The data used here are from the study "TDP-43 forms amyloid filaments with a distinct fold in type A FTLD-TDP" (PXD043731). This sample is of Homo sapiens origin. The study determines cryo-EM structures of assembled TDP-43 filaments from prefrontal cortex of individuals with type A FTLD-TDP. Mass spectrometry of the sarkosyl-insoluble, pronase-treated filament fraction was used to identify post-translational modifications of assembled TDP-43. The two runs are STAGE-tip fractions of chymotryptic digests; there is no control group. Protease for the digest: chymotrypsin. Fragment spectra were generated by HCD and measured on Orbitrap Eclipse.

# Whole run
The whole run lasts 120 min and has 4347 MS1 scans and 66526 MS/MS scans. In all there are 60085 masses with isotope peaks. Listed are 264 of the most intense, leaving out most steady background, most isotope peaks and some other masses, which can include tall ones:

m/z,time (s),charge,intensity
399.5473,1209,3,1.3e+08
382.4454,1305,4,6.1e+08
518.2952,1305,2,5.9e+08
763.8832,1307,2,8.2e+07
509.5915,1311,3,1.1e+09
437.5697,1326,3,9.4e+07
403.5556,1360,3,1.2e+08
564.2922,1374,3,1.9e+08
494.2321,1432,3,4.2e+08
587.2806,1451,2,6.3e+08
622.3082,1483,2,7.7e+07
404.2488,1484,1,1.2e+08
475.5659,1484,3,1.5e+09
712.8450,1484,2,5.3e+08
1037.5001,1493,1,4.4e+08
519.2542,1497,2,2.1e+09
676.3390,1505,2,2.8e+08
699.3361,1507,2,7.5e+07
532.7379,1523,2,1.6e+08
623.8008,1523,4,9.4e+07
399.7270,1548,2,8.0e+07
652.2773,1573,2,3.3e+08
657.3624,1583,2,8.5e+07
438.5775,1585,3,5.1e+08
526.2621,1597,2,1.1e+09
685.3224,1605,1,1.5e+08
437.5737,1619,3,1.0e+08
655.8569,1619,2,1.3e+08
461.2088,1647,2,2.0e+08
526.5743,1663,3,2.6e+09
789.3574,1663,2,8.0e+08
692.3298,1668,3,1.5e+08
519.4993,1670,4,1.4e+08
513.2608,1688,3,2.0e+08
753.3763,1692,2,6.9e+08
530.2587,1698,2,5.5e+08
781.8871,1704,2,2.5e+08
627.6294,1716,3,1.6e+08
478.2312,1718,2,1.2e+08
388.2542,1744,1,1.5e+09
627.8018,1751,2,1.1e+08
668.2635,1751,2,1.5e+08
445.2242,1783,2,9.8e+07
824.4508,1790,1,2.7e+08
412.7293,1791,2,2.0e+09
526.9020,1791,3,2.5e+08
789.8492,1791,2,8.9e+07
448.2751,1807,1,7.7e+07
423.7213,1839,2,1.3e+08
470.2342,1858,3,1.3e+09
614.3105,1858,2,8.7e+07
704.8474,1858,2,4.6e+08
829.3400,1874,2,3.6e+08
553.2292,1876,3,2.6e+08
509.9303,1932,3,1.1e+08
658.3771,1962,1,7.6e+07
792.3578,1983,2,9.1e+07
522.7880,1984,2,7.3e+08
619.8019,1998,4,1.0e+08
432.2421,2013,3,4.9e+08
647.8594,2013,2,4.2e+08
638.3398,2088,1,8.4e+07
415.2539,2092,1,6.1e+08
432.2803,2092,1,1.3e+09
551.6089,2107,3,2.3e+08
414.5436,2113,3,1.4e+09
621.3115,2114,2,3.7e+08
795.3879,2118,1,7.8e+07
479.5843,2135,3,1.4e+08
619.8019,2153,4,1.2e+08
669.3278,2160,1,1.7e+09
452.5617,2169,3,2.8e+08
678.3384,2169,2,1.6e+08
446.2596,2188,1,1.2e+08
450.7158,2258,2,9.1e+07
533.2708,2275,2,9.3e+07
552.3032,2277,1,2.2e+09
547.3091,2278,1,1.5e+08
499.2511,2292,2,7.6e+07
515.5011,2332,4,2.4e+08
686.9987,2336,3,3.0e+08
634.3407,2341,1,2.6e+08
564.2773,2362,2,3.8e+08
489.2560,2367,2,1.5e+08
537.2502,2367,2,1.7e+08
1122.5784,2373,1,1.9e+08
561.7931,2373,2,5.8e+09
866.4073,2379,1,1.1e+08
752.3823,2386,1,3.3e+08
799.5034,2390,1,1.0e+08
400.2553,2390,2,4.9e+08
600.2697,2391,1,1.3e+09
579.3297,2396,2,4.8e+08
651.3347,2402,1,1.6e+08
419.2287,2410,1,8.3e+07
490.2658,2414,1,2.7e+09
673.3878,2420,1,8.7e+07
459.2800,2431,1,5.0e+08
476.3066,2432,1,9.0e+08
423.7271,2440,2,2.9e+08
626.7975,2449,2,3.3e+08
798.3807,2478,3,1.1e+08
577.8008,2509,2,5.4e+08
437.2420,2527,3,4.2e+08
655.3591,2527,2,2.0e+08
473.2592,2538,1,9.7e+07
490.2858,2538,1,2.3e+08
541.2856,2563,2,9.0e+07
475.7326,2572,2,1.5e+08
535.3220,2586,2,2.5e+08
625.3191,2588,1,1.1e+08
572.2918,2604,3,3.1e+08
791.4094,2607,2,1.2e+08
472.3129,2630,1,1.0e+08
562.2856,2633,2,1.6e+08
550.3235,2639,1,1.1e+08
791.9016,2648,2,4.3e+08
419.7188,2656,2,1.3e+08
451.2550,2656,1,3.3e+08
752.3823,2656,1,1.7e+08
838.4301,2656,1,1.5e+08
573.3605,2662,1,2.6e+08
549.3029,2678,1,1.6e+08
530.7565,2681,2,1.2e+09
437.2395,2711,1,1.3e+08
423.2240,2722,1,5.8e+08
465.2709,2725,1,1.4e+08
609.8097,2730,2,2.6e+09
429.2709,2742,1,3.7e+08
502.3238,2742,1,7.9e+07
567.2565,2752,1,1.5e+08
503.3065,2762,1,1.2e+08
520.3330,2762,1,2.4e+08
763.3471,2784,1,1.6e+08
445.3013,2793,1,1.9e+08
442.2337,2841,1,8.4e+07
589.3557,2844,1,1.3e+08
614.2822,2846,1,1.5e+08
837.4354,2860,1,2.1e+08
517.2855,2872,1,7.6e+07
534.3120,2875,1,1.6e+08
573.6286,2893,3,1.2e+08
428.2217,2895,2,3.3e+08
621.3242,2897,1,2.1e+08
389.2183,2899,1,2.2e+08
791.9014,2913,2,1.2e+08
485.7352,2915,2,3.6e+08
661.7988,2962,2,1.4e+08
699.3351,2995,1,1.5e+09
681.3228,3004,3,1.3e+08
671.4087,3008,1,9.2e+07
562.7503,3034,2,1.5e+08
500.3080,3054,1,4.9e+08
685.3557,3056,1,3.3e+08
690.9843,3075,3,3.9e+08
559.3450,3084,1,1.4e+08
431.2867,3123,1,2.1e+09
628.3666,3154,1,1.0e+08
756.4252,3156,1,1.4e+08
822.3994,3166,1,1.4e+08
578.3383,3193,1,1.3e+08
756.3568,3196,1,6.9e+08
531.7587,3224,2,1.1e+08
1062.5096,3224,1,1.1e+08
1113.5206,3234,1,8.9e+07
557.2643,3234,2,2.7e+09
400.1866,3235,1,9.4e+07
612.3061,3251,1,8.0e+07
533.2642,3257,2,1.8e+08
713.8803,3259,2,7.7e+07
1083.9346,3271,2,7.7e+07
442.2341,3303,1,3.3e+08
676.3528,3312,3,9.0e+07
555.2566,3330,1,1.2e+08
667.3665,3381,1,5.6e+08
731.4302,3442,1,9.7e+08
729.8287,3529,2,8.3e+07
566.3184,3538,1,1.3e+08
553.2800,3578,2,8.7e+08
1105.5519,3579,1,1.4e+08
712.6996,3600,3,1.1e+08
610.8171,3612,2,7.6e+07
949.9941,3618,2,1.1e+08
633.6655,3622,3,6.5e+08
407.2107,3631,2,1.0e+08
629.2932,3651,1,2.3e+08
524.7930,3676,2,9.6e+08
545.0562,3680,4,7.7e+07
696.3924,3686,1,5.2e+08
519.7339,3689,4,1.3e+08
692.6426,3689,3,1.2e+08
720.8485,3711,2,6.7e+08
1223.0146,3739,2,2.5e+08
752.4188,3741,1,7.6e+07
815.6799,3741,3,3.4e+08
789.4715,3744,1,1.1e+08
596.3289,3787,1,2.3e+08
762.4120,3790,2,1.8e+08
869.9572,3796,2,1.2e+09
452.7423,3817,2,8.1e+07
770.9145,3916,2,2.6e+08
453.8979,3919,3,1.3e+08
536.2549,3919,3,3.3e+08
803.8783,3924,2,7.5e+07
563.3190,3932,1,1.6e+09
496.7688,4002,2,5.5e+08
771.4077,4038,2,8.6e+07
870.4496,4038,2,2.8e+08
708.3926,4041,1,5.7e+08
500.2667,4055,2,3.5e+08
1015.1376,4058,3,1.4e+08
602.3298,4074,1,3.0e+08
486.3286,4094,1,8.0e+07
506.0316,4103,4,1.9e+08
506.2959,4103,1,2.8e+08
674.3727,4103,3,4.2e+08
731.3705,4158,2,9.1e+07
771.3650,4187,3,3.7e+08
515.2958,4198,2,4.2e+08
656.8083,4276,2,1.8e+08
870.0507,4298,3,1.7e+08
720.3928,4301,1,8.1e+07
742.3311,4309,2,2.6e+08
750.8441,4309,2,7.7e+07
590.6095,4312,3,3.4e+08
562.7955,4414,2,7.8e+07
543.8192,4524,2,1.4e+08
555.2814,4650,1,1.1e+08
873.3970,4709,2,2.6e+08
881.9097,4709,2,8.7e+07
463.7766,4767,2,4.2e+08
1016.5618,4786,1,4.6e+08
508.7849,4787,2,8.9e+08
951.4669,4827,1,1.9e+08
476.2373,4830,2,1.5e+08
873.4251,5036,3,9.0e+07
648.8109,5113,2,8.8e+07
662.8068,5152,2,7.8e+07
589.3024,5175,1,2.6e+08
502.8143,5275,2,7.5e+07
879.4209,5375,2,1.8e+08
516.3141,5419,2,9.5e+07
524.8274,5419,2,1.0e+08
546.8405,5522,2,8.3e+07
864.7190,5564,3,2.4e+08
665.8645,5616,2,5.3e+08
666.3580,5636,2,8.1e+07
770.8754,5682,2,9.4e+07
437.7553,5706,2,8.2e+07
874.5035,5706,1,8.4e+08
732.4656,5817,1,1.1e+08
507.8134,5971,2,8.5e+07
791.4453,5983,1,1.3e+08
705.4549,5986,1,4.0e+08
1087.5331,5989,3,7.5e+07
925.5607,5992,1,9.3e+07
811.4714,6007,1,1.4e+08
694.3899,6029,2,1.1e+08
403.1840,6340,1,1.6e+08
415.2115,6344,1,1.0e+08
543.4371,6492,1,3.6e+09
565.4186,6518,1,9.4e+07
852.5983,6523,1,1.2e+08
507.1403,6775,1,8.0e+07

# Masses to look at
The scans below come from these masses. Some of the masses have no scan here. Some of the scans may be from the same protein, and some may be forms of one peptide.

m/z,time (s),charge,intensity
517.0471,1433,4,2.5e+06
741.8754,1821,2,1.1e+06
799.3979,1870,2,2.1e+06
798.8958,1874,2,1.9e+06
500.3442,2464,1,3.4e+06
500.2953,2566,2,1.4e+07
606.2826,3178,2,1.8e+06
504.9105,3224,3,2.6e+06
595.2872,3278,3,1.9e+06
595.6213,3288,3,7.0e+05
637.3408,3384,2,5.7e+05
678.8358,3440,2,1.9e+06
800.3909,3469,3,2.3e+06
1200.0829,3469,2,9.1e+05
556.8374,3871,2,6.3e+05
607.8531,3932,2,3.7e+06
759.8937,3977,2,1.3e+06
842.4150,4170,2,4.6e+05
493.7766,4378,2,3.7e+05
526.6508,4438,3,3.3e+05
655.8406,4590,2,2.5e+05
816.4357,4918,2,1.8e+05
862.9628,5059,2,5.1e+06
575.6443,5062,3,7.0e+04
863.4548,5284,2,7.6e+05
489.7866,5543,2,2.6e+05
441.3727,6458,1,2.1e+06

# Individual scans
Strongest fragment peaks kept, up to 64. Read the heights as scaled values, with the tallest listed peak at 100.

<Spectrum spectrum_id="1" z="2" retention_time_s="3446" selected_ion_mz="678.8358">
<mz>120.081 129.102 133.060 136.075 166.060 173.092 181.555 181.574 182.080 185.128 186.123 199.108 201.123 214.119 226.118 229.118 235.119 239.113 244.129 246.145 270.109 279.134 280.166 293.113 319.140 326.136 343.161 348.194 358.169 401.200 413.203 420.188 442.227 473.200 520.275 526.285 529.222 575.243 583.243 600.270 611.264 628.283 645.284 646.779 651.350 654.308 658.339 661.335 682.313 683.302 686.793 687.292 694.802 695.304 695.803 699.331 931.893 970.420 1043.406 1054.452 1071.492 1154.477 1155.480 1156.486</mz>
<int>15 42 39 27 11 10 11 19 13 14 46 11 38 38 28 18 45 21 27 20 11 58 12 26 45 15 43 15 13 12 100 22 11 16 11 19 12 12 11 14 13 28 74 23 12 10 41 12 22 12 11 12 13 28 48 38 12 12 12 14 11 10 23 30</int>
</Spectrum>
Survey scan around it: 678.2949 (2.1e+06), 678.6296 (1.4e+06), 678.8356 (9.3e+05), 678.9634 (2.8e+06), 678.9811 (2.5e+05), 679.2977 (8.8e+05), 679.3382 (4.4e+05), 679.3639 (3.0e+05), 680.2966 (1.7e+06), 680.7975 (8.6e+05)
Rank 1: NVEVDAAPTVDLN, 99%
From: Keratin, type I cuticular Ha1 (KRT31, Q15323) (or a close relative)
Explained peaks:
* 133.060 = y1
* 186.123 = a2
* 214.119 = b2
* 229.118 = y2-NH3
* 246.145 = y2
* 326.136 = b3-NH3
* 343.161 = b3
* 413.203 = internal PTVD
* 442.227 = b4
* 526.285 = internal PTVDL
* 611.264 = b6-NH3
* 658.339 = y6
* 699.331 = b7

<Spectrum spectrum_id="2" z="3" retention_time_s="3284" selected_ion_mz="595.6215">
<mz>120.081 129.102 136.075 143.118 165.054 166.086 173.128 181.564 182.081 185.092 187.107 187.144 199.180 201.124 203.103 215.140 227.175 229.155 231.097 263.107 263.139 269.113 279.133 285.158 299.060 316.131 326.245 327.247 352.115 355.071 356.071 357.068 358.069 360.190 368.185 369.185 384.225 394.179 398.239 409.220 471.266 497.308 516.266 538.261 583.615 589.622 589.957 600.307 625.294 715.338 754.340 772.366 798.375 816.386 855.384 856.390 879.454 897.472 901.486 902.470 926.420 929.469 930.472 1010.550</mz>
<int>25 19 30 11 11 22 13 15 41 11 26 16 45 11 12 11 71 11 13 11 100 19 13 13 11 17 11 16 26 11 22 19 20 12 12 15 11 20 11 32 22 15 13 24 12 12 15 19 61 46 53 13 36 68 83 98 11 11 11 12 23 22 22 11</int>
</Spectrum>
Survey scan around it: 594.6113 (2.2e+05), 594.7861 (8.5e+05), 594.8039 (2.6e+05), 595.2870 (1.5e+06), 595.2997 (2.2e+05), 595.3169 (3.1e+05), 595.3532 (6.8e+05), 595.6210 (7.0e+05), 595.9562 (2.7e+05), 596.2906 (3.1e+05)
Rank 1: RDSLENTLTESEARY with an M+1 precursor, 99%
From: Keratin, type I cuticular Ha1 (KRT31, Q15323) (or a close relative)
Explained peaks:
* 136.075 = immonium Y
* 182.081 = y1
* 409.220 = y3
* 538.261 = y4
* 625.294 = y5
* 715.338 = b6
* 754.340 = y6
* 798.375 = b7-H2O
* 816.386 = b7
* 855.384 = y7
* 856.390 = y7 iso1
* 929.469 = b8
* 930.472 = b8 iso1

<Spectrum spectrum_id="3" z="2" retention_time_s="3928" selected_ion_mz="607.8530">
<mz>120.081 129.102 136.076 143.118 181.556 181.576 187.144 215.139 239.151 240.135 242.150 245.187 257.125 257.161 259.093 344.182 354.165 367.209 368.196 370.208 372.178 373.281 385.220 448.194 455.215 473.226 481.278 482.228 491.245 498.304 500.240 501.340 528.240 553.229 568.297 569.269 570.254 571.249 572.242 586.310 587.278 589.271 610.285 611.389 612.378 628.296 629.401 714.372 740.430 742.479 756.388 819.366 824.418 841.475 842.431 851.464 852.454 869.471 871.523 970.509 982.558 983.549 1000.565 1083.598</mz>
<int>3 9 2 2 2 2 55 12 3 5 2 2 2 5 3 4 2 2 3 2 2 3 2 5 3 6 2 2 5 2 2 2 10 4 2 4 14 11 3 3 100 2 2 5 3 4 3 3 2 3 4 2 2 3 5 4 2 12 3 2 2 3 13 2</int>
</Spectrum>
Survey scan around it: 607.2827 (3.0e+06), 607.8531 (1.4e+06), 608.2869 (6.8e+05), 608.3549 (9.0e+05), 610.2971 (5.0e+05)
Rank 1: TIEELQQKIL, 99%
From: Keratin, type I cuticular Ha1 (KRT31, Q15323) (or a close relative)
Explained peaks:
* 187.144 = a2
* 215.139 = b2
* 245.187 = y2
* 344.182 = b3
* 354.165 = internal IEE-H2O
* 370.208 = internal LQQ
* 372.178 = internal IEE
* 373.281 = y3
* 385.220 = internal QQK
* 455.215 = b4-H2O
* 473.226 = b4
* 498.304 = internal LQQK
* 501.340 = y4
* 568.297 = b5-H2O
* 586.310 = b5
* 612.378 = y5-NH3
* 629.401 = y5
* 714.372 = b6
* 742.479 = y6
* 824.418 = b7-H2O
* 842.431 = b7
* 871.523 = y7
* 970.509 = b8
* 982.558 = y8-H2O
* 983.549 = y8-NH3
* 1000.565 = y8
* 1083.598 = b9

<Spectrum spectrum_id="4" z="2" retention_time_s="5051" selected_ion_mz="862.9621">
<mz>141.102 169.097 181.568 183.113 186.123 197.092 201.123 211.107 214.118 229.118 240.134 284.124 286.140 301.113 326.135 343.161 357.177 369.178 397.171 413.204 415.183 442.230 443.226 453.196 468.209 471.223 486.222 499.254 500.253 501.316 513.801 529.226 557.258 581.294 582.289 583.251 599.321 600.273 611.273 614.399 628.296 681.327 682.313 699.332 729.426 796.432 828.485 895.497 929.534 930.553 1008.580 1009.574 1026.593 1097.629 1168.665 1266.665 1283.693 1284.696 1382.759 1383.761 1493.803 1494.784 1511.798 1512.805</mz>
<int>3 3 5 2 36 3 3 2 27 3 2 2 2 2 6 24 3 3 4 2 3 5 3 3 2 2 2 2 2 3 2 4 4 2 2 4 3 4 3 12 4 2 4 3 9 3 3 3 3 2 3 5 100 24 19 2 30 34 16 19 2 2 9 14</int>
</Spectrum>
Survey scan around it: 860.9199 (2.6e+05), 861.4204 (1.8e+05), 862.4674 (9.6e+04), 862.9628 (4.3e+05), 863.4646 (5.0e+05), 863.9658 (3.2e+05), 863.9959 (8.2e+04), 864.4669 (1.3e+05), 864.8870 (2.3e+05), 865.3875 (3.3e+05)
Against scan 1, the neutral mass is about 368.25 Da heavier. Shared peaks include that scan's b2, b3, b4 and b7. Moved by the same mass: scan 1's y1 to 501.316 (y4 here), y2 to 614.399 (y5 here), y6 to 1026.593 (y9 here).
Rank 1: NVEVDAAPTVDLNRVL, 99%
From: Keratin, type I cuticular Ha1 (KRT31, Q15323) (or a close relative)
Explained peaks:
* 141.102 = internal AP-CO
* 169.097 = internal AP
* 183.113 = internal TV-H2O
* 186.123 = a2
* 197.092 = b2-NH3
* 201.123 = internal TV
* 211.107 = internal VE-H2O
* 214.118 = b2
* 229.118 = internal VE
* 240.134 = internal AAP
* 286.140 = internal VDA
* 326.135 = b3-NH3
* 343.161 = b3
* 357.177 = internal VDAA
* 413.204 = internal PTVD
* 415.183 = internal EVDA
* 442.230 = b4
* 501.316 = y4
* 513.801 = y9++
* 557.258 = b5
* 611.273 = b6-NH3
* 614.399 = y5
* 628.296 = b6
* 681.327 = b7-H2O
* 682.313 = b7-NH3
* 699.332 = b7
* 729.426 = y6
* 828.485 = y7
* 929.534 = y8
* 1008.580 = y9-H2O
* 1009.574 = y9-NH3
* 1026.593 = y9
* 1097.629 = y10
* 1168.665 = y11
* 1266.665 = y12-NH3
* 1283.693 = y12
* 1284.696 = y12 iso1
* 1382.759 = y13
* 1383.761 = y13 iso1
* 1493.803 = y14-H2O
* 1511.798 = y14
* 1512.805 = y14 iso1

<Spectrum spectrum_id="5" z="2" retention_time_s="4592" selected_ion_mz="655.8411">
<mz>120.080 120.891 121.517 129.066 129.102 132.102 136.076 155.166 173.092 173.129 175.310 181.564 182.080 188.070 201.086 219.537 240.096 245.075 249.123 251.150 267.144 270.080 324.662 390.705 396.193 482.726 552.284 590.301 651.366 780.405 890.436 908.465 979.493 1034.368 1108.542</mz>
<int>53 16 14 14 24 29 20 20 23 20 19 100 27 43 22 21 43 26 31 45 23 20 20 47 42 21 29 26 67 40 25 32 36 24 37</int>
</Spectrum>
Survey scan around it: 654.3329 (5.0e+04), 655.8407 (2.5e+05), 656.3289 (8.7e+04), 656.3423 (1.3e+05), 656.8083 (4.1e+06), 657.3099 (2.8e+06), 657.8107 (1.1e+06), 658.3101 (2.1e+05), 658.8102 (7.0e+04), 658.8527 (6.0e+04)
Rank 1: HLPGFVEQAEAL, 99%
From: Peroxiredoxin-5, mitochondrial (PRDX5, P30044)
Explained peaks:
* 120.080 = immonium F
* 132.102 = y1
* 173.092 = internal AE-CO
* 201.086 = internal AE
* 251.150 = b2
* 390.705 = b7++
* 590.301 = b11++
* 651.366 = b6
* 780.405 = b7
* 908.465 = b8
* 979.493 = b9
* 1108.542 = b10

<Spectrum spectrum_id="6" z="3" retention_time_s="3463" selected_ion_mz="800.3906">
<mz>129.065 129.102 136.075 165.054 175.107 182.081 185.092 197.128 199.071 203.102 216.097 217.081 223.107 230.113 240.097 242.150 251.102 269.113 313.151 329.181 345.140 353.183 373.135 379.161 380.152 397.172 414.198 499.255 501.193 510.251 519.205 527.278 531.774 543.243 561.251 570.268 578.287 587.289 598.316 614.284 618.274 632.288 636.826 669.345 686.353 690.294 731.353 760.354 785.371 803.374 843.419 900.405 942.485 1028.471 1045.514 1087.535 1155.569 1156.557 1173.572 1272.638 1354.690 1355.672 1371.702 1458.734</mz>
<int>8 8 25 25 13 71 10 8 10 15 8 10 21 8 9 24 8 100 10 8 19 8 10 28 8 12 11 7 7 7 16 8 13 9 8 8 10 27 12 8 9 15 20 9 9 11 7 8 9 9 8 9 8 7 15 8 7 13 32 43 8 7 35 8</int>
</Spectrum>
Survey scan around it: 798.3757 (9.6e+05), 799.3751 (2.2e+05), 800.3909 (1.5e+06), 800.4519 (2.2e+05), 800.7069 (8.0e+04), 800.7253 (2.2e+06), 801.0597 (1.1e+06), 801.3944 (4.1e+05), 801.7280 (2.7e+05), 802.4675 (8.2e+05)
Rank 1: TTQTEELNKQVVSSSEQLQSY, 99%
From: Keratin, type I cuticular Ha1 (KRT31, Q15323) (or a close relative)
Explained peaks:
* 136.075 = immonium Y
* 175.107 = a2
* 182.081 = y1
* 185.092 = b2-H2O
* 199.071 = internal SE-H2O
* 203.102 = b2
* 216.097 = internal QS
* 217.081 = internal SE
* 230.113 = internal TQ
* 242.150 = internal QL
* 251.102 = y2-H2O
* 269.113 = y2
* 313.151 = b3-H2O
* 329.181 = internal LQS
* 345.140 = internal SEQ
* 379.161 = y3-H2O
* 397.172 = y3
* 414.198 = b4-H2O
* 510.251 = y4
* 543.243 = b5-H2O
* 561.251 = b5
* 578.287 = b10-H2O++
* 587.289 = b10++
* 636.826 = b11++
* 686.353 = b12++
* 690.294 = b6
* 785.371 = b7-H2O
* 803.374 = b7
* 900.405 = b8-NH3
* 1045.514 = b9
* 1155.569 = b10-H2O
* 1156.557 = b10-NH3
* 1173.572 = b10
* 1272.638 = b11
* 1354.690 = b12-NH3
* 1371.702 = b12
* 1458.734 = b13

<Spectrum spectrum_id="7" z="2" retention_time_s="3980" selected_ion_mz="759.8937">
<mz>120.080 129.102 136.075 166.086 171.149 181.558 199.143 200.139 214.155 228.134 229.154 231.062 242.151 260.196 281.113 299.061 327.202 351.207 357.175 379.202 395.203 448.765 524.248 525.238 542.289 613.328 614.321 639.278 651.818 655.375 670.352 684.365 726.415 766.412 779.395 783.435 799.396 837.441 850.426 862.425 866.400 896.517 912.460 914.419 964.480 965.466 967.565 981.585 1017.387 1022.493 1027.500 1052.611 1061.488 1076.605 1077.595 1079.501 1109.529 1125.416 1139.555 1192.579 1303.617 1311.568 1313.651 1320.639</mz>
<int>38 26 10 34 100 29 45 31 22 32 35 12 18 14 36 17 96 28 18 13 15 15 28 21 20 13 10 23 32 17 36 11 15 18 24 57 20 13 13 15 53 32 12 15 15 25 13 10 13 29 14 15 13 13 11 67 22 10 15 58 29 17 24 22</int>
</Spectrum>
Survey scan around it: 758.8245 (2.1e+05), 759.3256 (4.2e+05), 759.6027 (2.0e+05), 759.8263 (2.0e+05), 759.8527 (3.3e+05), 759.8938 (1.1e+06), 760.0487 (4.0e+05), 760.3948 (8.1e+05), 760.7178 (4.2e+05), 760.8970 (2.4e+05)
Rank 1: VVQIDNAKLAADDF, 99%
From: Keratin, type I cuticular Ha1 (KRT31, Q15323) (or a close relative)
Explained peaks:
* 120.080 = immonium F
* 166.086 = y1
* 171.149 = a2
* 199.143 = b2
* 281.113 = y2
* 327.202 = b3
* 357.175 = internal QID
* 651.818 = y12-H2O++
* 779.395 = y7
* 850.426 = y8
* 964.480 = y9
* 981.585 = b9
* 1052.611 = b10
* 1061.488 = y10-H2O
* 1079.501 = y10
* 1192.579 = y11
* 1303.617 = y12-NH3
* 1320.639 = y12

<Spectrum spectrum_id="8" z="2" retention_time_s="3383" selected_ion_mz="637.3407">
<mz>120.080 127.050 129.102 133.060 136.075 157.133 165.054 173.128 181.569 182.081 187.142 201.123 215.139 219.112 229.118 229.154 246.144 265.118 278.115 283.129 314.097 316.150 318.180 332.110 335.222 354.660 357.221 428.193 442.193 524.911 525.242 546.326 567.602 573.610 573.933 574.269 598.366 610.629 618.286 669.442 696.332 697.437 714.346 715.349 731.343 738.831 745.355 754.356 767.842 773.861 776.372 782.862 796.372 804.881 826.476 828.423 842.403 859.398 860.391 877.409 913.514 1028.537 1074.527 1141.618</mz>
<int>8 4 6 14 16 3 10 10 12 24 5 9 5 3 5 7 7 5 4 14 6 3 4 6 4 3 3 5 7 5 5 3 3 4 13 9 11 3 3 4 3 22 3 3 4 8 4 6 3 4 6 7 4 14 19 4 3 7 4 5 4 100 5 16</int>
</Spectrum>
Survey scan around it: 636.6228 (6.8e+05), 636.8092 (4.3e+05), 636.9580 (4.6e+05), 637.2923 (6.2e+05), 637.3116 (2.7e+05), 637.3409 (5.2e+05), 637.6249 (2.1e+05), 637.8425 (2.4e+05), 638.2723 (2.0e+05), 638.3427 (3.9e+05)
Rank 1: SLRQLVESDIN, 99%
From: Keratin, type I cuticular Ha1 (KRT31, Q15323) (or a close relative)
Explained peaks:
* 133.060 = y1
* 173.128 = a2
* 201.123 = b2
* 229.118 = y2-NH3
* 246.144 = y2
* 314.097 = internal ESD-H2O
* 316.150 = internal VES
* 332.110 = internal ESD
* 357.221 = b3
* 598.366 = b5
* 669.442 = a6
* 697.437 = b6
* 826.476 = b7
* 913.514 = b8
* 1028.537 = b9
* 1141.618 = b10

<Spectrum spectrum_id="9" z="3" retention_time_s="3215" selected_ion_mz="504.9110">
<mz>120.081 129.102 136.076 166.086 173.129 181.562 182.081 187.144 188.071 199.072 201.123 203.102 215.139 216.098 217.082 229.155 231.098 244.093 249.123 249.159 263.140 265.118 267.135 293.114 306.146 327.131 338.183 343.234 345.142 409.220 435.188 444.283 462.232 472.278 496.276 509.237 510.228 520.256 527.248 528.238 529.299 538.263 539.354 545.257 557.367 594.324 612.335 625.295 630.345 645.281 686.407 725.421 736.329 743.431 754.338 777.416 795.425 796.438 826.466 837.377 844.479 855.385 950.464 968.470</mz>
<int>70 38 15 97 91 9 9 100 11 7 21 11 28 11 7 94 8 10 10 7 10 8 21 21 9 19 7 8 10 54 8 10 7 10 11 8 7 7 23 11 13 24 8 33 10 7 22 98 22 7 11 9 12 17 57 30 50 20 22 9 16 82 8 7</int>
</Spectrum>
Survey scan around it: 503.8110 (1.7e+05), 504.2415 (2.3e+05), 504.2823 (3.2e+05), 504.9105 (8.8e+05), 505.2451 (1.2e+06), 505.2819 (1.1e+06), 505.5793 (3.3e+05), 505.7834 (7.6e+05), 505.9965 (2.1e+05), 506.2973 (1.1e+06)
Rank 1: SLENTLTESEARY, 99%
From: Keratin, type I cuticular Ha1 (KRT31, Q15323) (or a close relative)
Explained peaks:
* 136.076 = immonium Y
* 173.129 = a2
* 182.081 = y1
* 201.123 = b2
* 327.131 = internal ENT-H2O
* 338.183 = y2
* 345.142 = internal ENT
* 409.220 = y3
* 520.256 = y4-H2O
* 527.248 = b5-H2O
* 538.263 = y4
* 545.257 = b5
* 625.295 = y5
* 736.329 = y6-H2O
* 754.338 = y6
* 837.377 = y7-H2O
* 855.385 = y7
* 950.464 = y8-H2O
* 968.470 = y8

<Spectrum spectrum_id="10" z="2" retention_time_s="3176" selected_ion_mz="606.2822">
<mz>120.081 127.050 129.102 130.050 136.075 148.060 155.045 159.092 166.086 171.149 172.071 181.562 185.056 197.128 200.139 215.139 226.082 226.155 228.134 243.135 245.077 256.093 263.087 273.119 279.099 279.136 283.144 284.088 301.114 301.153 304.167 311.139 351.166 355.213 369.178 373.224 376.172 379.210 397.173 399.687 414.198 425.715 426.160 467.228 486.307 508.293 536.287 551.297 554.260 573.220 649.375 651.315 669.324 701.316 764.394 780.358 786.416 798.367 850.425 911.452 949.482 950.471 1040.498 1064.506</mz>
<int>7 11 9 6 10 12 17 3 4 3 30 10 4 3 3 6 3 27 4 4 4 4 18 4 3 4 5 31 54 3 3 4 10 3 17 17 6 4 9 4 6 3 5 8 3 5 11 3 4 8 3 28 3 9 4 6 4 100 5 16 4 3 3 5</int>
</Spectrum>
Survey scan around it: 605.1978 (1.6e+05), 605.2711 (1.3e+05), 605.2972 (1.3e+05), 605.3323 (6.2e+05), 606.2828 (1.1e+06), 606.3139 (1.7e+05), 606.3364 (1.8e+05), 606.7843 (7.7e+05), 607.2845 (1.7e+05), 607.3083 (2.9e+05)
Rank 1: GNELPKFYDE, 99%
From: Proteasome subunit beta type-9 (PSMB9, P28065)
Explained peaks:
* 120.081 = immonium F
* 130.050 = y1-H2O
* 136.075 = immonium Y
* 148.060 = y1
* 155.045 = b2-NH3
* 172.071 = b2
* 215.139 = internal EL-CO
* 226.155 = internal PK
* 243.135 = internal EL
* 245.077 = y2-H2O
* 263.087 = y2
* 273.119 = a3
* 279.099 = internal YD
* 283.144 = internal FY-CO
* 284.088 = b3-NH3
* 301.114 = b3
* 311.139 = internal FY
* 373.224 = internal PKF
* 397.173 = b4-NH3
* 399.687 = y6++
* 414.198 = b4
* 486.307 = internal LPKF
* 536.287 = internal PKFY
* 554.260 = internal KFYD
* 573.220 = y4
* 651.315 = internal PKFYD
* 701.316 = y5
* 780.358 = y6-H2O
* 786.416 = b7
* 798.367 = y6
* 911.452 = y7
* 949.482 = b8
* 1040.498 = y8
* 1064.506 = b9

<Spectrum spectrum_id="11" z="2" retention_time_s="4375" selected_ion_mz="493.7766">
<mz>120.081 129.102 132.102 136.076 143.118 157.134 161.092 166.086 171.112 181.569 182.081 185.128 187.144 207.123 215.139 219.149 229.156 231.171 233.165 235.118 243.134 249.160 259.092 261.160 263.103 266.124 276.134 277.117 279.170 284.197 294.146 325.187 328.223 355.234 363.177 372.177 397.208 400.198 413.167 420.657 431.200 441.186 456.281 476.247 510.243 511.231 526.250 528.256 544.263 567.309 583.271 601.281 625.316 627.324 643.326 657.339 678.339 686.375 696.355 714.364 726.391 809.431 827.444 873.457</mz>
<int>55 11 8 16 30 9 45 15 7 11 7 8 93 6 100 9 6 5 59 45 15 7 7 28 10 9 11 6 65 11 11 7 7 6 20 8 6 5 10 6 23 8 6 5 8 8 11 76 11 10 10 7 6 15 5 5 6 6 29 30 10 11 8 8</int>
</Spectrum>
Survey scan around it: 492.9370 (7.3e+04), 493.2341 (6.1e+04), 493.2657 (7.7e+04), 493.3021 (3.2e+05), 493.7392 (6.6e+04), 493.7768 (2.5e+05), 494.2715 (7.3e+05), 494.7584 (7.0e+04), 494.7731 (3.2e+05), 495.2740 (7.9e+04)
Rank 1: IFVVPHQF, 99%
From: Glycerol-3-phosphate dehydrogenase [NAD(+)], cytoplasmic (GPD1, P21695)
Explained peaks:
* 120.081 = immonium F
* 166.086 = y1
* 233.165 = a2
* 261.160 = b2
* 276.134 = y2-H2O
* 277.117 = y2-NH3
* 294.146 = y2
* 363.177 = internal PHQ
* 431.200 = y3
* 510.243 = y4-H2O
* 511.231 = y4-NH3
* 528.256 = y4
* 627.324 = y5
* 726.391 = y6
* 873.457 = y7

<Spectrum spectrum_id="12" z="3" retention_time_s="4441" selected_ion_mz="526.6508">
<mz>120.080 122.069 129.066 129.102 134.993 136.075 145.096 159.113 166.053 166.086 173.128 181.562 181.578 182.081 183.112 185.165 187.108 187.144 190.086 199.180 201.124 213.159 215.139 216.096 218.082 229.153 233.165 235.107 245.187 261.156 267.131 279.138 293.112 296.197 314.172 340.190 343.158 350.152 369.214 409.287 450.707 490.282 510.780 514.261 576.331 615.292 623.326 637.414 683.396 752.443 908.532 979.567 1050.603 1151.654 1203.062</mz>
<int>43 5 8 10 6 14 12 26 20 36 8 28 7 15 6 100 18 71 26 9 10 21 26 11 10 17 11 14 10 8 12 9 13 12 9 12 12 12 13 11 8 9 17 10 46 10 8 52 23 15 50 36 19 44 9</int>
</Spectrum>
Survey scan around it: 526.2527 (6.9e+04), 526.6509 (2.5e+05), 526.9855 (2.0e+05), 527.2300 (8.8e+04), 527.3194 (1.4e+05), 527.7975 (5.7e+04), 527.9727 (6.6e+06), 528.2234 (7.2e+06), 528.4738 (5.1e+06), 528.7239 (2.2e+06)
Rank 1: LVTITAAGVDHRVIL, 99%
From: Proteasome subunit beta type-9 (PSMB9, P28065)
Explained peaks:
* 129.066 = internal AG
* 173.128 = internal VT-CO
* 183.112 = internal VT-H2O
* 185.165 = a2
* 187.144 = internal TI-CO
* 201.124 = internal VT
* 213.159 = b2
* 215.139 = internal TI
* 245.187 = y2
* 296.197 = b3-H2O
* 343.158 = internal AGVD
* 576.331 = y11++
* 637.414 = y5
* 683.396 = y13++
* 752.443 = y6
* 908.532 = y8
* 979.567 = y9
* 1050.603 = y10
* 1151.654 = y11

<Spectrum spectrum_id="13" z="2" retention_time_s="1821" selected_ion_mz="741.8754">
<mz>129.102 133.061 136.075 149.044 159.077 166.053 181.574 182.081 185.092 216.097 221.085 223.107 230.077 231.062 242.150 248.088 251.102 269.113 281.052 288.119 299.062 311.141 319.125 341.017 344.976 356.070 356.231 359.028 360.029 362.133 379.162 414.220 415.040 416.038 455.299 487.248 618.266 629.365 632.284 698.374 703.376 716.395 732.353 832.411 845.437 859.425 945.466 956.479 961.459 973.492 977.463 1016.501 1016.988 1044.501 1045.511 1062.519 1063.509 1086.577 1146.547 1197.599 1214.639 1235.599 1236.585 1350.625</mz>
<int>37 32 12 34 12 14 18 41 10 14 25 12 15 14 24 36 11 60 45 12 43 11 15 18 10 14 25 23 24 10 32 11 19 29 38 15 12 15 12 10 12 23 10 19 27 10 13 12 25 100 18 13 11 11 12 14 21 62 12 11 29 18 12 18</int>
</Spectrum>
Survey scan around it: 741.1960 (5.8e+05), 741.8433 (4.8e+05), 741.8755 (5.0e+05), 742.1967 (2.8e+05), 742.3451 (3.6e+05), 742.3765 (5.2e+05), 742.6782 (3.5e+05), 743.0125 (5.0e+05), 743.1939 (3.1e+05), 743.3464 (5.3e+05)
Compared with scan 6, this peptide measures about 916.41 Da lighter. Recurring here: that scan's y1 and y2. Shifted by that mass: that scan's b11 to 356.231 (b3 here), b12 to 455.299 (b4 here).
Rank 1: KQVVSSSEQLQSY, 99%
From: Keratin, type I cuticular Ha1 (KRT31, Q15323) (or a close relative)
Explained peaks:
* 136.075 = immonium Y
* 182.081 = y1
* 251.102 = y2-H2O
* 269.113 = y2
* 356.231 = b3
* 379.162 = y3-H2O
* 414.220 = b8-H2O++
* 455.299 = b4
* 487.248 = b9++
* 629.365 = b6
* 698.374 = b7-H2O
* 716.395 = b7
* 845.437 = b8
* 956.479 = b9-NH3
* 973.492 = b9
* 1086.577 = b10
* 1197.599 = b11-NH3
* 1214.639 = b11

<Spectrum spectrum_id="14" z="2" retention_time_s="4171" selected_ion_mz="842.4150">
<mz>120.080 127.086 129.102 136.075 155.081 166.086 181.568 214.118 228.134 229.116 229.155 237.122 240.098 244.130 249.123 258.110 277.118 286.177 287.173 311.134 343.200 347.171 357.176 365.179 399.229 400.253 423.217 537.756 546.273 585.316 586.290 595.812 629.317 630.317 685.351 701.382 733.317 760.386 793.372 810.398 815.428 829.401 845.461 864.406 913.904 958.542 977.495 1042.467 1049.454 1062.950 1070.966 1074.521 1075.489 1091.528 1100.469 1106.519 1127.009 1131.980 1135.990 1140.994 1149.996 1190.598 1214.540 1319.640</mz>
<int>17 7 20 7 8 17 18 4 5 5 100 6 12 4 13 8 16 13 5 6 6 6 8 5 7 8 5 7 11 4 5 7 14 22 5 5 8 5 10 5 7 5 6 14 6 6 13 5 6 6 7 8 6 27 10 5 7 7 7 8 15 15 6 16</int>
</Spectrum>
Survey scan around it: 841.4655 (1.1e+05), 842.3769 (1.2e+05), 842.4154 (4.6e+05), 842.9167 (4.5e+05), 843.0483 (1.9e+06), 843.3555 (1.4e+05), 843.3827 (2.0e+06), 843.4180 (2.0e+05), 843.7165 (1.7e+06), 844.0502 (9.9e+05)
Rank 1: FETSAKEAINVEQAF, 99%
From: Ras-related protein Rab-7a (RAB7A, P51149)
Explained peaks:
* 120.080 = immonium F
* 166.086 = y1
* 237.122 = y2
* 249.123 = a2
* 277.118 = b2
* 287.173 = internal SAK
* 347.171 = y3-H2O
* 357.176 = internal VEQ
* 365.179 = y3
* 537.756 = b10-NH3++
* 546.273 = b10++
* 595.812 = b11++
* 793.372 = b7
* 864.406 = b8
* 977.495 = b9
* 1074.521 = b10-NH3
* 1091.528 = b10
* 1190.598 = b11
* 1319.640 = b12

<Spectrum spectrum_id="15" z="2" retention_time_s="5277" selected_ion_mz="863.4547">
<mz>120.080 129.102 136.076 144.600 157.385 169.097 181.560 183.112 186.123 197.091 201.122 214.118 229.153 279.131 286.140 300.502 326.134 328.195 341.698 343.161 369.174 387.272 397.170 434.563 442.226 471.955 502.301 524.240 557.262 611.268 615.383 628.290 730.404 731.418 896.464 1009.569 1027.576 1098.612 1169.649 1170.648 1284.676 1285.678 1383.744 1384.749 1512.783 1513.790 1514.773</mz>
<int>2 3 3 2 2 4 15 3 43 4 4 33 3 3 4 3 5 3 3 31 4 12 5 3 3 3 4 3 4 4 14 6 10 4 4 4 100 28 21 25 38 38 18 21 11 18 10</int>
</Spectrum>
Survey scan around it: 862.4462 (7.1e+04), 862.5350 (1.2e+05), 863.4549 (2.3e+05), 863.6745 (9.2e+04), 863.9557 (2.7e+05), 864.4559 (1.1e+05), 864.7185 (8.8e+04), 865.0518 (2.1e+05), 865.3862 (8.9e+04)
Against scan 4, the neutral mass is about 0.99 Da heavier. Recurring here: scan 4's b2, b3, b4, b5 and b6. Moved by the same mass: that scan's y4 to 502.301, y5 to 615.383, y6 to 730.404, y9 to 1027.576, y10 to 1098.612.
Rank 1: NVEVDAAPTVDLN[+0.9840]RVL, 99%
From: Keratin, type I cuticular Ha1 (KRT31, Q15323) (or a close relative)
Explained peaks:
* 169.097 = internal AP
* 183.112 = internal TV-H2O
* 186.123 = a2
* 197.091 = b2-NH3
* 201.122 = internal TV
* 214.118 = b2
* 286.140 = internal VDA
* 326.134 = b3-NH3
* 343.161 = b3
* 387.272 = y3
* 442.226 = b4
* 502.301 = y4
* 557.262 = b5
* 611.268 = b6-NH3
* 615.383 = y5
* 628.290 = b6
* 730.404 = y6
* 1009.569 = y9-H2O
* 1027.576 = y9
* 1098.612 = y10
* 1169.649 = y11
* 1170.648 = y11 iso1
* 1284.676 = y12
* 1285.678 = y12 iso1
* 1383.744 = y13
* 1384.749 = y13 iso1
* 1512.783 = y14
* 1513.790 = y14 iso1

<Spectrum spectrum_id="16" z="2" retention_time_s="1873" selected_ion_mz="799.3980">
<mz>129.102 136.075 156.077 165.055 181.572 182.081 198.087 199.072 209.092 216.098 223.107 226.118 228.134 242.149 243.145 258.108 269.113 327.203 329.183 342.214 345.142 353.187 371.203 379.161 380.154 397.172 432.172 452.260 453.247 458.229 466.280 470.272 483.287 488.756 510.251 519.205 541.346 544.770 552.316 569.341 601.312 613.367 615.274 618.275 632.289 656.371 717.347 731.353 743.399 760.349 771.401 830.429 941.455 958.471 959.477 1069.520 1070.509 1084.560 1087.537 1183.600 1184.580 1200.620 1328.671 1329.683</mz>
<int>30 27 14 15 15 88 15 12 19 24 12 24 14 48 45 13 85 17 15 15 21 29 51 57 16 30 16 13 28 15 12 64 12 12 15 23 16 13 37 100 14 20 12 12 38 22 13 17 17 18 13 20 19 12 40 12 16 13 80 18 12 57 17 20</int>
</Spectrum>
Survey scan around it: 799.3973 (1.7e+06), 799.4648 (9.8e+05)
Rank 1: NKQVVSSSEQLQSY with an M+1 precursor, 99%
From: Keratin, type I cuticular Ha1 (KRT31, Q15323) (or a close relative)
Explained peaks:
* 136.075 = immonium Y
* 182.081 = y1
* 198.087 = internal QS-H2O
* 216.098 = internal QS
* 226.118 = b2-NH3
* 228.134 = internal QV
* 242.149 = internal QL
* 243.145 = b2
* 258.108 = internal EQ
* 269.113 = y2
* 327.203 = internal QVV
* 329.183 = internal LQS
* 345.142 = internal SEQ
* 371.203 = b3
* 379.161 = y3-H2O
* 397.172 = y3
* 432.172 = internal SSEQ
* 452.260 = b4-H2O
* 453.247 = b4-NH3
* 470.272 = b4
* 510.251 = y4
* 541.346 = a5
* 552.316 = b5-NH3
* 569.341 = b5
* 656.371 = b6
* 743.399 = b7
* 830.429 = b8
* 959.477 = b9
* 1069.520 = b10-H2O
* 1070.509 = b10-NH3
* 1087.537 = b10
* 1183.600 = b11-NH3
* 1200.620 = b11
* 1328.671 = b12
* 1329.683 = b12 iso1

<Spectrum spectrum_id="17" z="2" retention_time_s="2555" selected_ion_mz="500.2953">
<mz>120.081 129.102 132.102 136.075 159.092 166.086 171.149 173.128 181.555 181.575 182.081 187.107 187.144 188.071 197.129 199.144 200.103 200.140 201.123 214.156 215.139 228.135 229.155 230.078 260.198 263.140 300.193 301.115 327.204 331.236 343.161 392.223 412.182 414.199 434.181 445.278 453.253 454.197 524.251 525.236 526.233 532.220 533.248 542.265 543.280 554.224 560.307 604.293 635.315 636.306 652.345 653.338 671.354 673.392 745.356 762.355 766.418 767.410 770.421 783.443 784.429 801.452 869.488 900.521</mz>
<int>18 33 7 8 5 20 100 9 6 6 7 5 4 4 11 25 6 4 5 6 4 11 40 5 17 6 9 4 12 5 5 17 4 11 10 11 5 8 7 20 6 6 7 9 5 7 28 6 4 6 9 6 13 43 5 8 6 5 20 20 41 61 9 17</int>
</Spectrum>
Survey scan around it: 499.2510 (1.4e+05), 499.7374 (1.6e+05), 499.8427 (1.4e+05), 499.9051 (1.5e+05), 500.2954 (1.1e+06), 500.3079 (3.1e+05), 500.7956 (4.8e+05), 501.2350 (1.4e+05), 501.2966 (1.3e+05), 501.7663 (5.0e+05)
Relative to scan 7, this peptide measures about 519.20 Da lighter. The peaks in common include that scan's b2 and b3. Moved by the same mass: scan 7's y7 to 260.198 (y2 here), y8 to 331.236 (y3 here), y9 to 445.278 (y4 here), y10 to 560.307 (y5 here), y11 to 673.392 (y6 here).
Rank 1: VVQIDNAKL, 99%
From: Keratin, type I cuticular Ha1 (KRT31, Q15323) (or a close relative)
Explained peaks:
* 132.102 = y1
* 171.149 = a2
* 199.144 = b2
* 200.140 = internal AK
* 228.135 = internal VQ
* 230.078 = internal DN
* 260.198 = y2
* 301.115 = internal DNA
* 327.204 = b3
* 331.236 = y3
* 343.161 = internal IDN
* 392.223 = y7-H2O++
* 414.199 = internal IDNA
* 445.278 = y4
* 543.280 = y5-NH3
* 560.307 = y5
* 673.392 = y6
* 783.443 = y7-H2O
* 784.429 = y7-NH3
* 801.452 = y7
* 900.521 = y8

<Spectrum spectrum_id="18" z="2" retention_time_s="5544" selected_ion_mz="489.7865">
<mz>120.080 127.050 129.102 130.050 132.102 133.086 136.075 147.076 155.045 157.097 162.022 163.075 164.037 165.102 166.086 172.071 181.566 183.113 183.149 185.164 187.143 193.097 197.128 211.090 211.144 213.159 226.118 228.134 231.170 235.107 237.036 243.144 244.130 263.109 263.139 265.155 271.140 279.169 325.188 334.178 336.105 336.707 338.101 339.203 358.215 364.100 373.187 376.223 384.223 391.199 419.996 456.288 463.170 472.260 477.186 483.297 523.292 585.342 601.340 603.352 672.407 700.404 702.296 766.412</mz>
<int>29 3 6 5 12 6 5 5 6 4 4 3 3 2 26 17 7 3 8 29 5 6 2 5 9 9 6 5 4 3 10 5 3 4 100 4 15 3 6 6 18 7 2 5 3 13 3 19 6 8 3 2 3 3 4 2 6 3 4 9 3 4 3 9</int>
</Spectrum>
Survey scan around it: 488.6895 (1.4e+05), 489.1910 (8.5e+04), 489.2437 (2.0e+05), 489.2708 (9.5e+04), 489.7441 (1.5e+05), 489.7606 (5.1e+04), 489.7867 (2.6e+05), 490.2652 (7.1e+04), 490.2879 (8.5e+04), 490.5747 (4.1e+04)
Rank 1: LVDKFPLF, 99%
From: Glycerol-3-phosphate dehydrogenase [NAD(+)], cytoplasmic (GPD1, P21695)
Explained peaks:
* 120.080 = immonium F
* 166.086 = y1
* 185.164 = a2
* 213.159 = b2
* 279.169 = y2
* 358.215 = y3-H2O
* 376.223 = y3
* 391.199 = internal DKF
* 456.288 = b4
* 523.292 = y4
* 585.342 = b5-H2O
* 603.352 = b5
* 672.407 = a6
* 700.404 = b6
* 766.412 = y6

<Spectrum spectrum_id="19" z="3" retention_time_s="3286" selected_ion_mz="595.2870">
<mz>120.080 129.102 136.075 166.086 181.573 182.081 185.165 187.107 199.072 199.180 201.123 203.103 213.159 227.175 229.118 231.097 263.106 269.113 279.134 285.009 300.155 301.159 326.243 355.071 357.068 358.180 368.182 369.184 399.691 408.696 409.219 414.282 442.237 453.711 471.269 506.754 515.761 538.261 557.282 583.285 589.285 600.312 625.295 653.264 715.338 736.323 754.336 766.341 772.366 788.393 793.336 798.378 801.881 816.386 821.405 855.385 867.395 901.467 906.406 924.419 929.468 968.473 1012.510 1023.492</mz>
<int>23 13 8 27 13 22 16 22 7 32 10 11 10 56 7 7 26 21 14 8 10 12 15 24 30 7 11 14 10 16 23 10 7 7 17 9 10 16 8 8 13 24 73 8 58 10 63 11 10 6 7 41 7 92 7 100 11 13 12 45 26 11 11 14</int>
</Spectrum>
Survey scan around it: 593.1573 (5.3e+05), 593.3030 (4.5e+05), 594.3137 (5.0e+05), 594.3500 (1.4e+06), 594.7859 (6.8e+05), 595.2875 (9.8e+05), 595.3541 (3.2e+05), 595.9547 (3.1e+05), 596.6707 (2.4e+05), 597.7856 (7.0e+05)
Relative to scan 9, this peptide measures about 271.13 Da heavier. Recurring here: scan 9's y1, y3, y4, y5, y6, y7 and y8. Moved by the same mass: that scan's b5 to 816.386 (b7 here).
Rank 1: RDSLENTLTESEARY, 99%
From: Keratin, type I cuticular Ha1 (KRT31, Q15323) (or a close relative)
Explained peaks:
* 136.075 = immonium Y
* 182.081 = y1
* 201.123 = internal SL
* 203.103 = internal TE-CO
* 231.097 = internal TE
* 399.691 = b7-H2O++
* 408.696 = b7++
* 409.219 = y3
* 506.754 = b9-H2O++
* 515.761 = b9++
* 538.261 = y4
* 583.285 = b5-H2O
* 589.285 = p-H2O+++
* 625.295 = y5
* 715.338 = b6
* 736.323 = y6-H2O
* 754.336 = y6
* 788.393 = a7
* 798.378 = b7-H2O
* 801.881 = b14++
* 816.386 = b7
* 855.385 = y7
* 901.467 = a8
* 929.468 = b8
* 968.473 = y8
* 1012.510 = b9-H2O

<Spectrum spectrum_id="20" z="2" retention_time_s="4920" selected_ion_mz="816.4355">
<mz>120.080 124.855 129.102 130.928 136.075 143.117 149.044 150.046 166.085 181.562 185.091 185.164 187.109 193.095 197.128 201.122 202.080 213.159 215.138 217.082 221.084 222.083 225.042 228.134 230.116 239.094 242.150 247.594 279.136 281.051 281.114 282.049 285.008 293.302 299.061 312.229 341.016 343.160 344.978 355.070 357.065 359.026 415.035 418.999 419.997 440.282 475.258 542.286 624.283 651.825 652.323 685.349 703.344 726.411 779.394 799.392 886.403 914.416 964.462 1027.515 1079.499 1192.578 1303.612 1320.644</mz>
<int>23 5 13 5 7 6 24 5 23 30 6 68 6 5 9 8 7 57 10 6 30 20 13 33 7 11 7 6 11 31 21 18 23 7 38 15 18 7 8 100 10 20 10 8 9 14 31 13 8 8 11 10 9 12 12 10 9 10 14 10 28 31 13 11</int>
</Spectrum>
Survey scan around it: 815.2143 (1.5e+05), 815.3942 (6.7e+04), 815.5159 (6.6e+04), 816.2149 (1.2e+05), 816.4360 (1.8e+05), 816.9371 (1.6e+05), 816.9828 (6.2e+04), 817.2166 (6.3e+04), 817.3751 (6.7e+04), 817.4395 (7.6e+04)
Relative to scan 7, this peptide measures about 113.08 Da heavier. Recurring here: that scan's y1, y2, y7, y9, y10, y11 and y12. Moved by the same mass: that scan's b2 to 312.229 (b3 here), b3 to 440.282 (b4 here).
Rank 1: LVVQIDNAKLAADDF, 99%
From: Keratin, type I cuticular Ha1 (KRT31, Q15323) (or a close relative)
Explained peaks:
* 120.080 = immonium F
* 166.085 = y1
* 185.164 = a2
* 213.159 = b2
* 281.114 = y2
* 312.229 = b3
* 343.160 = internal IDN
* 440.282 = b4
* 651.825 = y12-H2O++
* 652.323 = y12-NH3++
* 779.394 = y7
* 964.462 = y9
* 1079.499 = y10
* 1192.578 = y11
* 1303.612 = y12-NH3
* 1320.644 = y12

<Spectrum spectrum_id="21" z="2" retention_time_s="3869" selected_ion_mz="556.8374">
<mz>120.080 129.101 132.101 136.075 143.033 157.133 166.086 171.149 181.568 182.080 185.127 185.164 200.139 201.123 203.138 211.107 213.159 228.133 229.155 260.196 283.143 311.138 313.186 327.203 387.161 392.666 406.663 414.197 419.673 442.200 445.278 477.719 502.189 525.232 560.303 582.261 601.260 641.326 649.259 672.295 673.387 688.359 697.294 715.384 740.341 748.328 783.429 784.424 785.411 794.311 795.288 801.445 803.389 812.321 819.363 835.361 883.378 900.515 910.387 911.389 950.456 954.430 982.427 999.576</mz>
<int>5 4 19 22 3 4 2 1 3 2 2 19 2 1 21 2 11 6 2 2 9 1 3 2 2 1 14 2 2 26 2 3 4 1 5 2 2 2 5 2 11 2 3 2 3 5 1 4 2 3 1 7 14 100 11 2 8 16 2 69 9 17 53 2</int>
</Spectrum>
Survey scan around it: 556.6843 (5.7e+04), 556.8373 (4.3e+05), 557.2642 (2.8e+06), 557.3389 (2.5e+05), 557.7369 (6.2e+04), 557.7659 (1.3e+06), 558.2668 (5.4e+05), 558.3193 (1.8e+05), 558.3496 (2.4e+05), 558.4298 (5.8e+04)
Compared with scan 17, the neutral mass is about 113.08 Da heavier. The peaks in common include that scan's y1, y2, y4, y5, y6, y7 and y8.
Rank 1: LVVQIDNAKL, 99%
From: Keratin, type I cuticular Ha1 (KRT31, Q15323) (or a close relative)
Explained peaks:
* 132.101 = y1
* 185.164 = a2
* 213.159 = b2
* 260.196 = y2
* 445.278 = y4
* 560.303 = y5
* 673.387 = y6
* 783.429 = y7-H2O
* 784.424 = y7-NH3
* 801.445 = y7
* 900.515 = y8
* 999.576 = y9

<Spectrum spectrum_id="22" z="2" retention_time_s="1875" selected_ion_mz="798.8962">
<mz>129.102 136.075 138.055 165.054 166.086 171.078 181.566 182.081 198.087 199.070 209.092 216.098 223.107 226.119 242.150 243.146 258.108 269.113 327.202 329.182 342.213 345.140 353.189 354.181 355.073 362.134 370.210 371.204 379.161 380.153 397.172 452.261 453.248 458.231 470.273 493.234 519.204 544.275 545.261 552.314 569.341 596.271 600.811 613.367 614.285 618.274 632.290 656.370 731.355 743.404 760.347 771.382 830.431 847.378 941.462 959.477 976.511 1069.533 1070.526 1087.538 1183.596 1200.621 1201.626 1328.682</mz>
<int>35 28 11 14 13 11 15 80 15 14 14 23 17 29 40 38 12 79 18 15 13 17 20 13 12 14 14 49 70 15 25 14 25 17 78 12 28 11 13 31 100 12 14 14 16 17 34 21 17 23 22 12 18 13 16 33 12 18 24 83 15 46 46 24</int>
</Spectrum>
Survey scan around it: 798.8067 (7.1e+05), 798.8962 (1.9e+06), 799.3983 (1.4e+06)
Compared with scan 13, the neutral mass is about 114.04 Da heavier. The peaks in common include that scan's y1 and y2. Moved by the same mass: that scan's b3 to 470.273 (b4 here), b4 to 569.341 (b5 here), b6 to 743.404 (b7 here), b7 to 830.431 (b8 here), b8 to 959.477 (b9 here).
Rank 1: NKQVVSSSEQLQSY, 99%
From: Keratin, type I cuticular Ha1 (KRT31, Q15323) (or a close relative)
Explained peaks:
* 136.075 = immonium Y
* 182.081 = y1
* 198.087 = internal QS-H2O
* 216.098 = internal QS
* 226.119 = b2-NH3
* 242.150 = internal QL
* 243.146 = b2
* 258.108 = internal EQ
* 269.113 = y2
* 327.202 = internal QVV
* 329.182 = internal LQS
* 345.140 = internal SEQ
* 353.189 = b3-H2O
* 370.210 = internal QLQ
* 371.204 = b3
* 379.161 = y3-H2O
* 397.172 = y3
* 452.261 = b4-H2O
* 453.248 = b4-NH3
* 470.273 = b4
* 493.234 = y4-NH3
* 544.275 = b10++
* 552.314 = b5-NH3
* 569.341 = b5
* 600.811 = b11++
* 656.370 = b6
* 743.404 = b7
* 830.431 = b8
* 941.462 = b9-H2O
* 959.477 = b9
* 1069.533 = b10-H2O
* 1087.538 = b10
* 1183.596 = b11-NH3
* 1200.621 = b11
* 1201.626 = b11 iso1
* 1328.682 = b12

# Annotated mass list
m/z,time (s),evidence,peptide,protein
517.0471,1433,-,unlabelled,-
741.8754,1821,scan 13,KQVVSSSEQLQSY,KRT31 (or a close relative)
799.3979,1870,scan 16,NKQVVSSSEQLQSY with an M+1 precursor,KRT31 (or a close relative)
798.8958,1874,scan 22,NKQVVSSSEQLQSY,KRT31 (or a close relative)
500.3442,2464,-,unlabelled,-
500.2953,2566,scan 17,VVQIDNAKL,KRT31 (or a close relative)
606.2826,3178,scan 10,GNELPKFYDE,PSMB9
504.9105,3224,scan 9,SLENTLTESEARY,KRT31 (or a close relative)
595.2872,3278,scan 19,RDSLENTLTESEARY,KRT31 (or a close relative)
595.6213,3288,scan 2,RDSLENTLTESEARY with an M+1 precursor,KRT31 (or a close relative)
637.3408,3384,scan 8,SLRQLVESDIN,KRT31 (or a close relative)
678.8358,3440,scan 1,NVEVDAAPTVDLN,KRT31 (or a close relative)
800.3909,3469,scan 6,TTQTEELNKQVVSSSEQLQSY,KRT31 (or a close relative)
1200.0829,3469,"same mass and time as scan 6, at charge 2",TTQTEELNKQVVSSSEQLQSY,KRT31 (or a close relative)
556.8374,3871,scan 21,LVVQIDNAKL,KRT31 (or a close relative)
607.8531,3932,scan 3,TIEELQQKIL,KRT31 (or a close relative)
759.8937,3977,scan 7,VVQIDNAKLAADDF,KRT31 (or a close relative)
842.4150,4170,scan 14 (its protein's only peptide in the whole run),FETSAKEAINVEQAF,RAB7A (rests on one peptide)
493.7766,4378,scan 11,IFVVPHQF,GPD1
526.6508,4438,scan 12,LVTITAAGVDHRVIL,PSMB9
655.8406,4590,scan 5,HLPGFVEQAEAL,PRDX5
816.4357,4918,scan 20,LVVQIDNAKLAADDF,KRT31 (or a close relative)
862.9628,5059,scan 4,NVEVDAAPTVDLNRVL,KRT31 (or a close relative)
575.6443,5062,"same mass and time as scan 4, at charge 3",NVEVDAAPTVDLNRVL,KRT31 (or a close relative)
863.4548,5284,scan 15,NVEVDAAPTVDLN[+0.9840]RVL,KRT31 (or a close relative)
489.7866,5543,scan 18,LVDKFPLF,GPD1
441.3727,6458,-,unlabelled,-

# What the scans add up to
- Scans 1, 2, 3, 4, 6, 7, 8, 9, 13, 15, 16, 17, 19, 20, 21 and 22: 13 peptides of Keratin, type I cuticular Ha1 (KRT31, Q15323). These scans cover residues 109-118, 127-141, 150-160, 210-225, 248-268 and 293-307 of its 416 residues. 11 of the peptides could also come from a close relative.
- Scans 10 and 12: 2 peptides of Proteasome subunit beta type-9 (PSMB9, P28065). These scans cover residues 195-219 of its 219 residues.
- Scans 11 and 18: 2 peptides of Glycerol-3-phosphate dehydrogenase [NAD(+)], cytoplasmic (GPD1, P21695). These scans cover residues 90-97 and 315-322 of its 349 residues.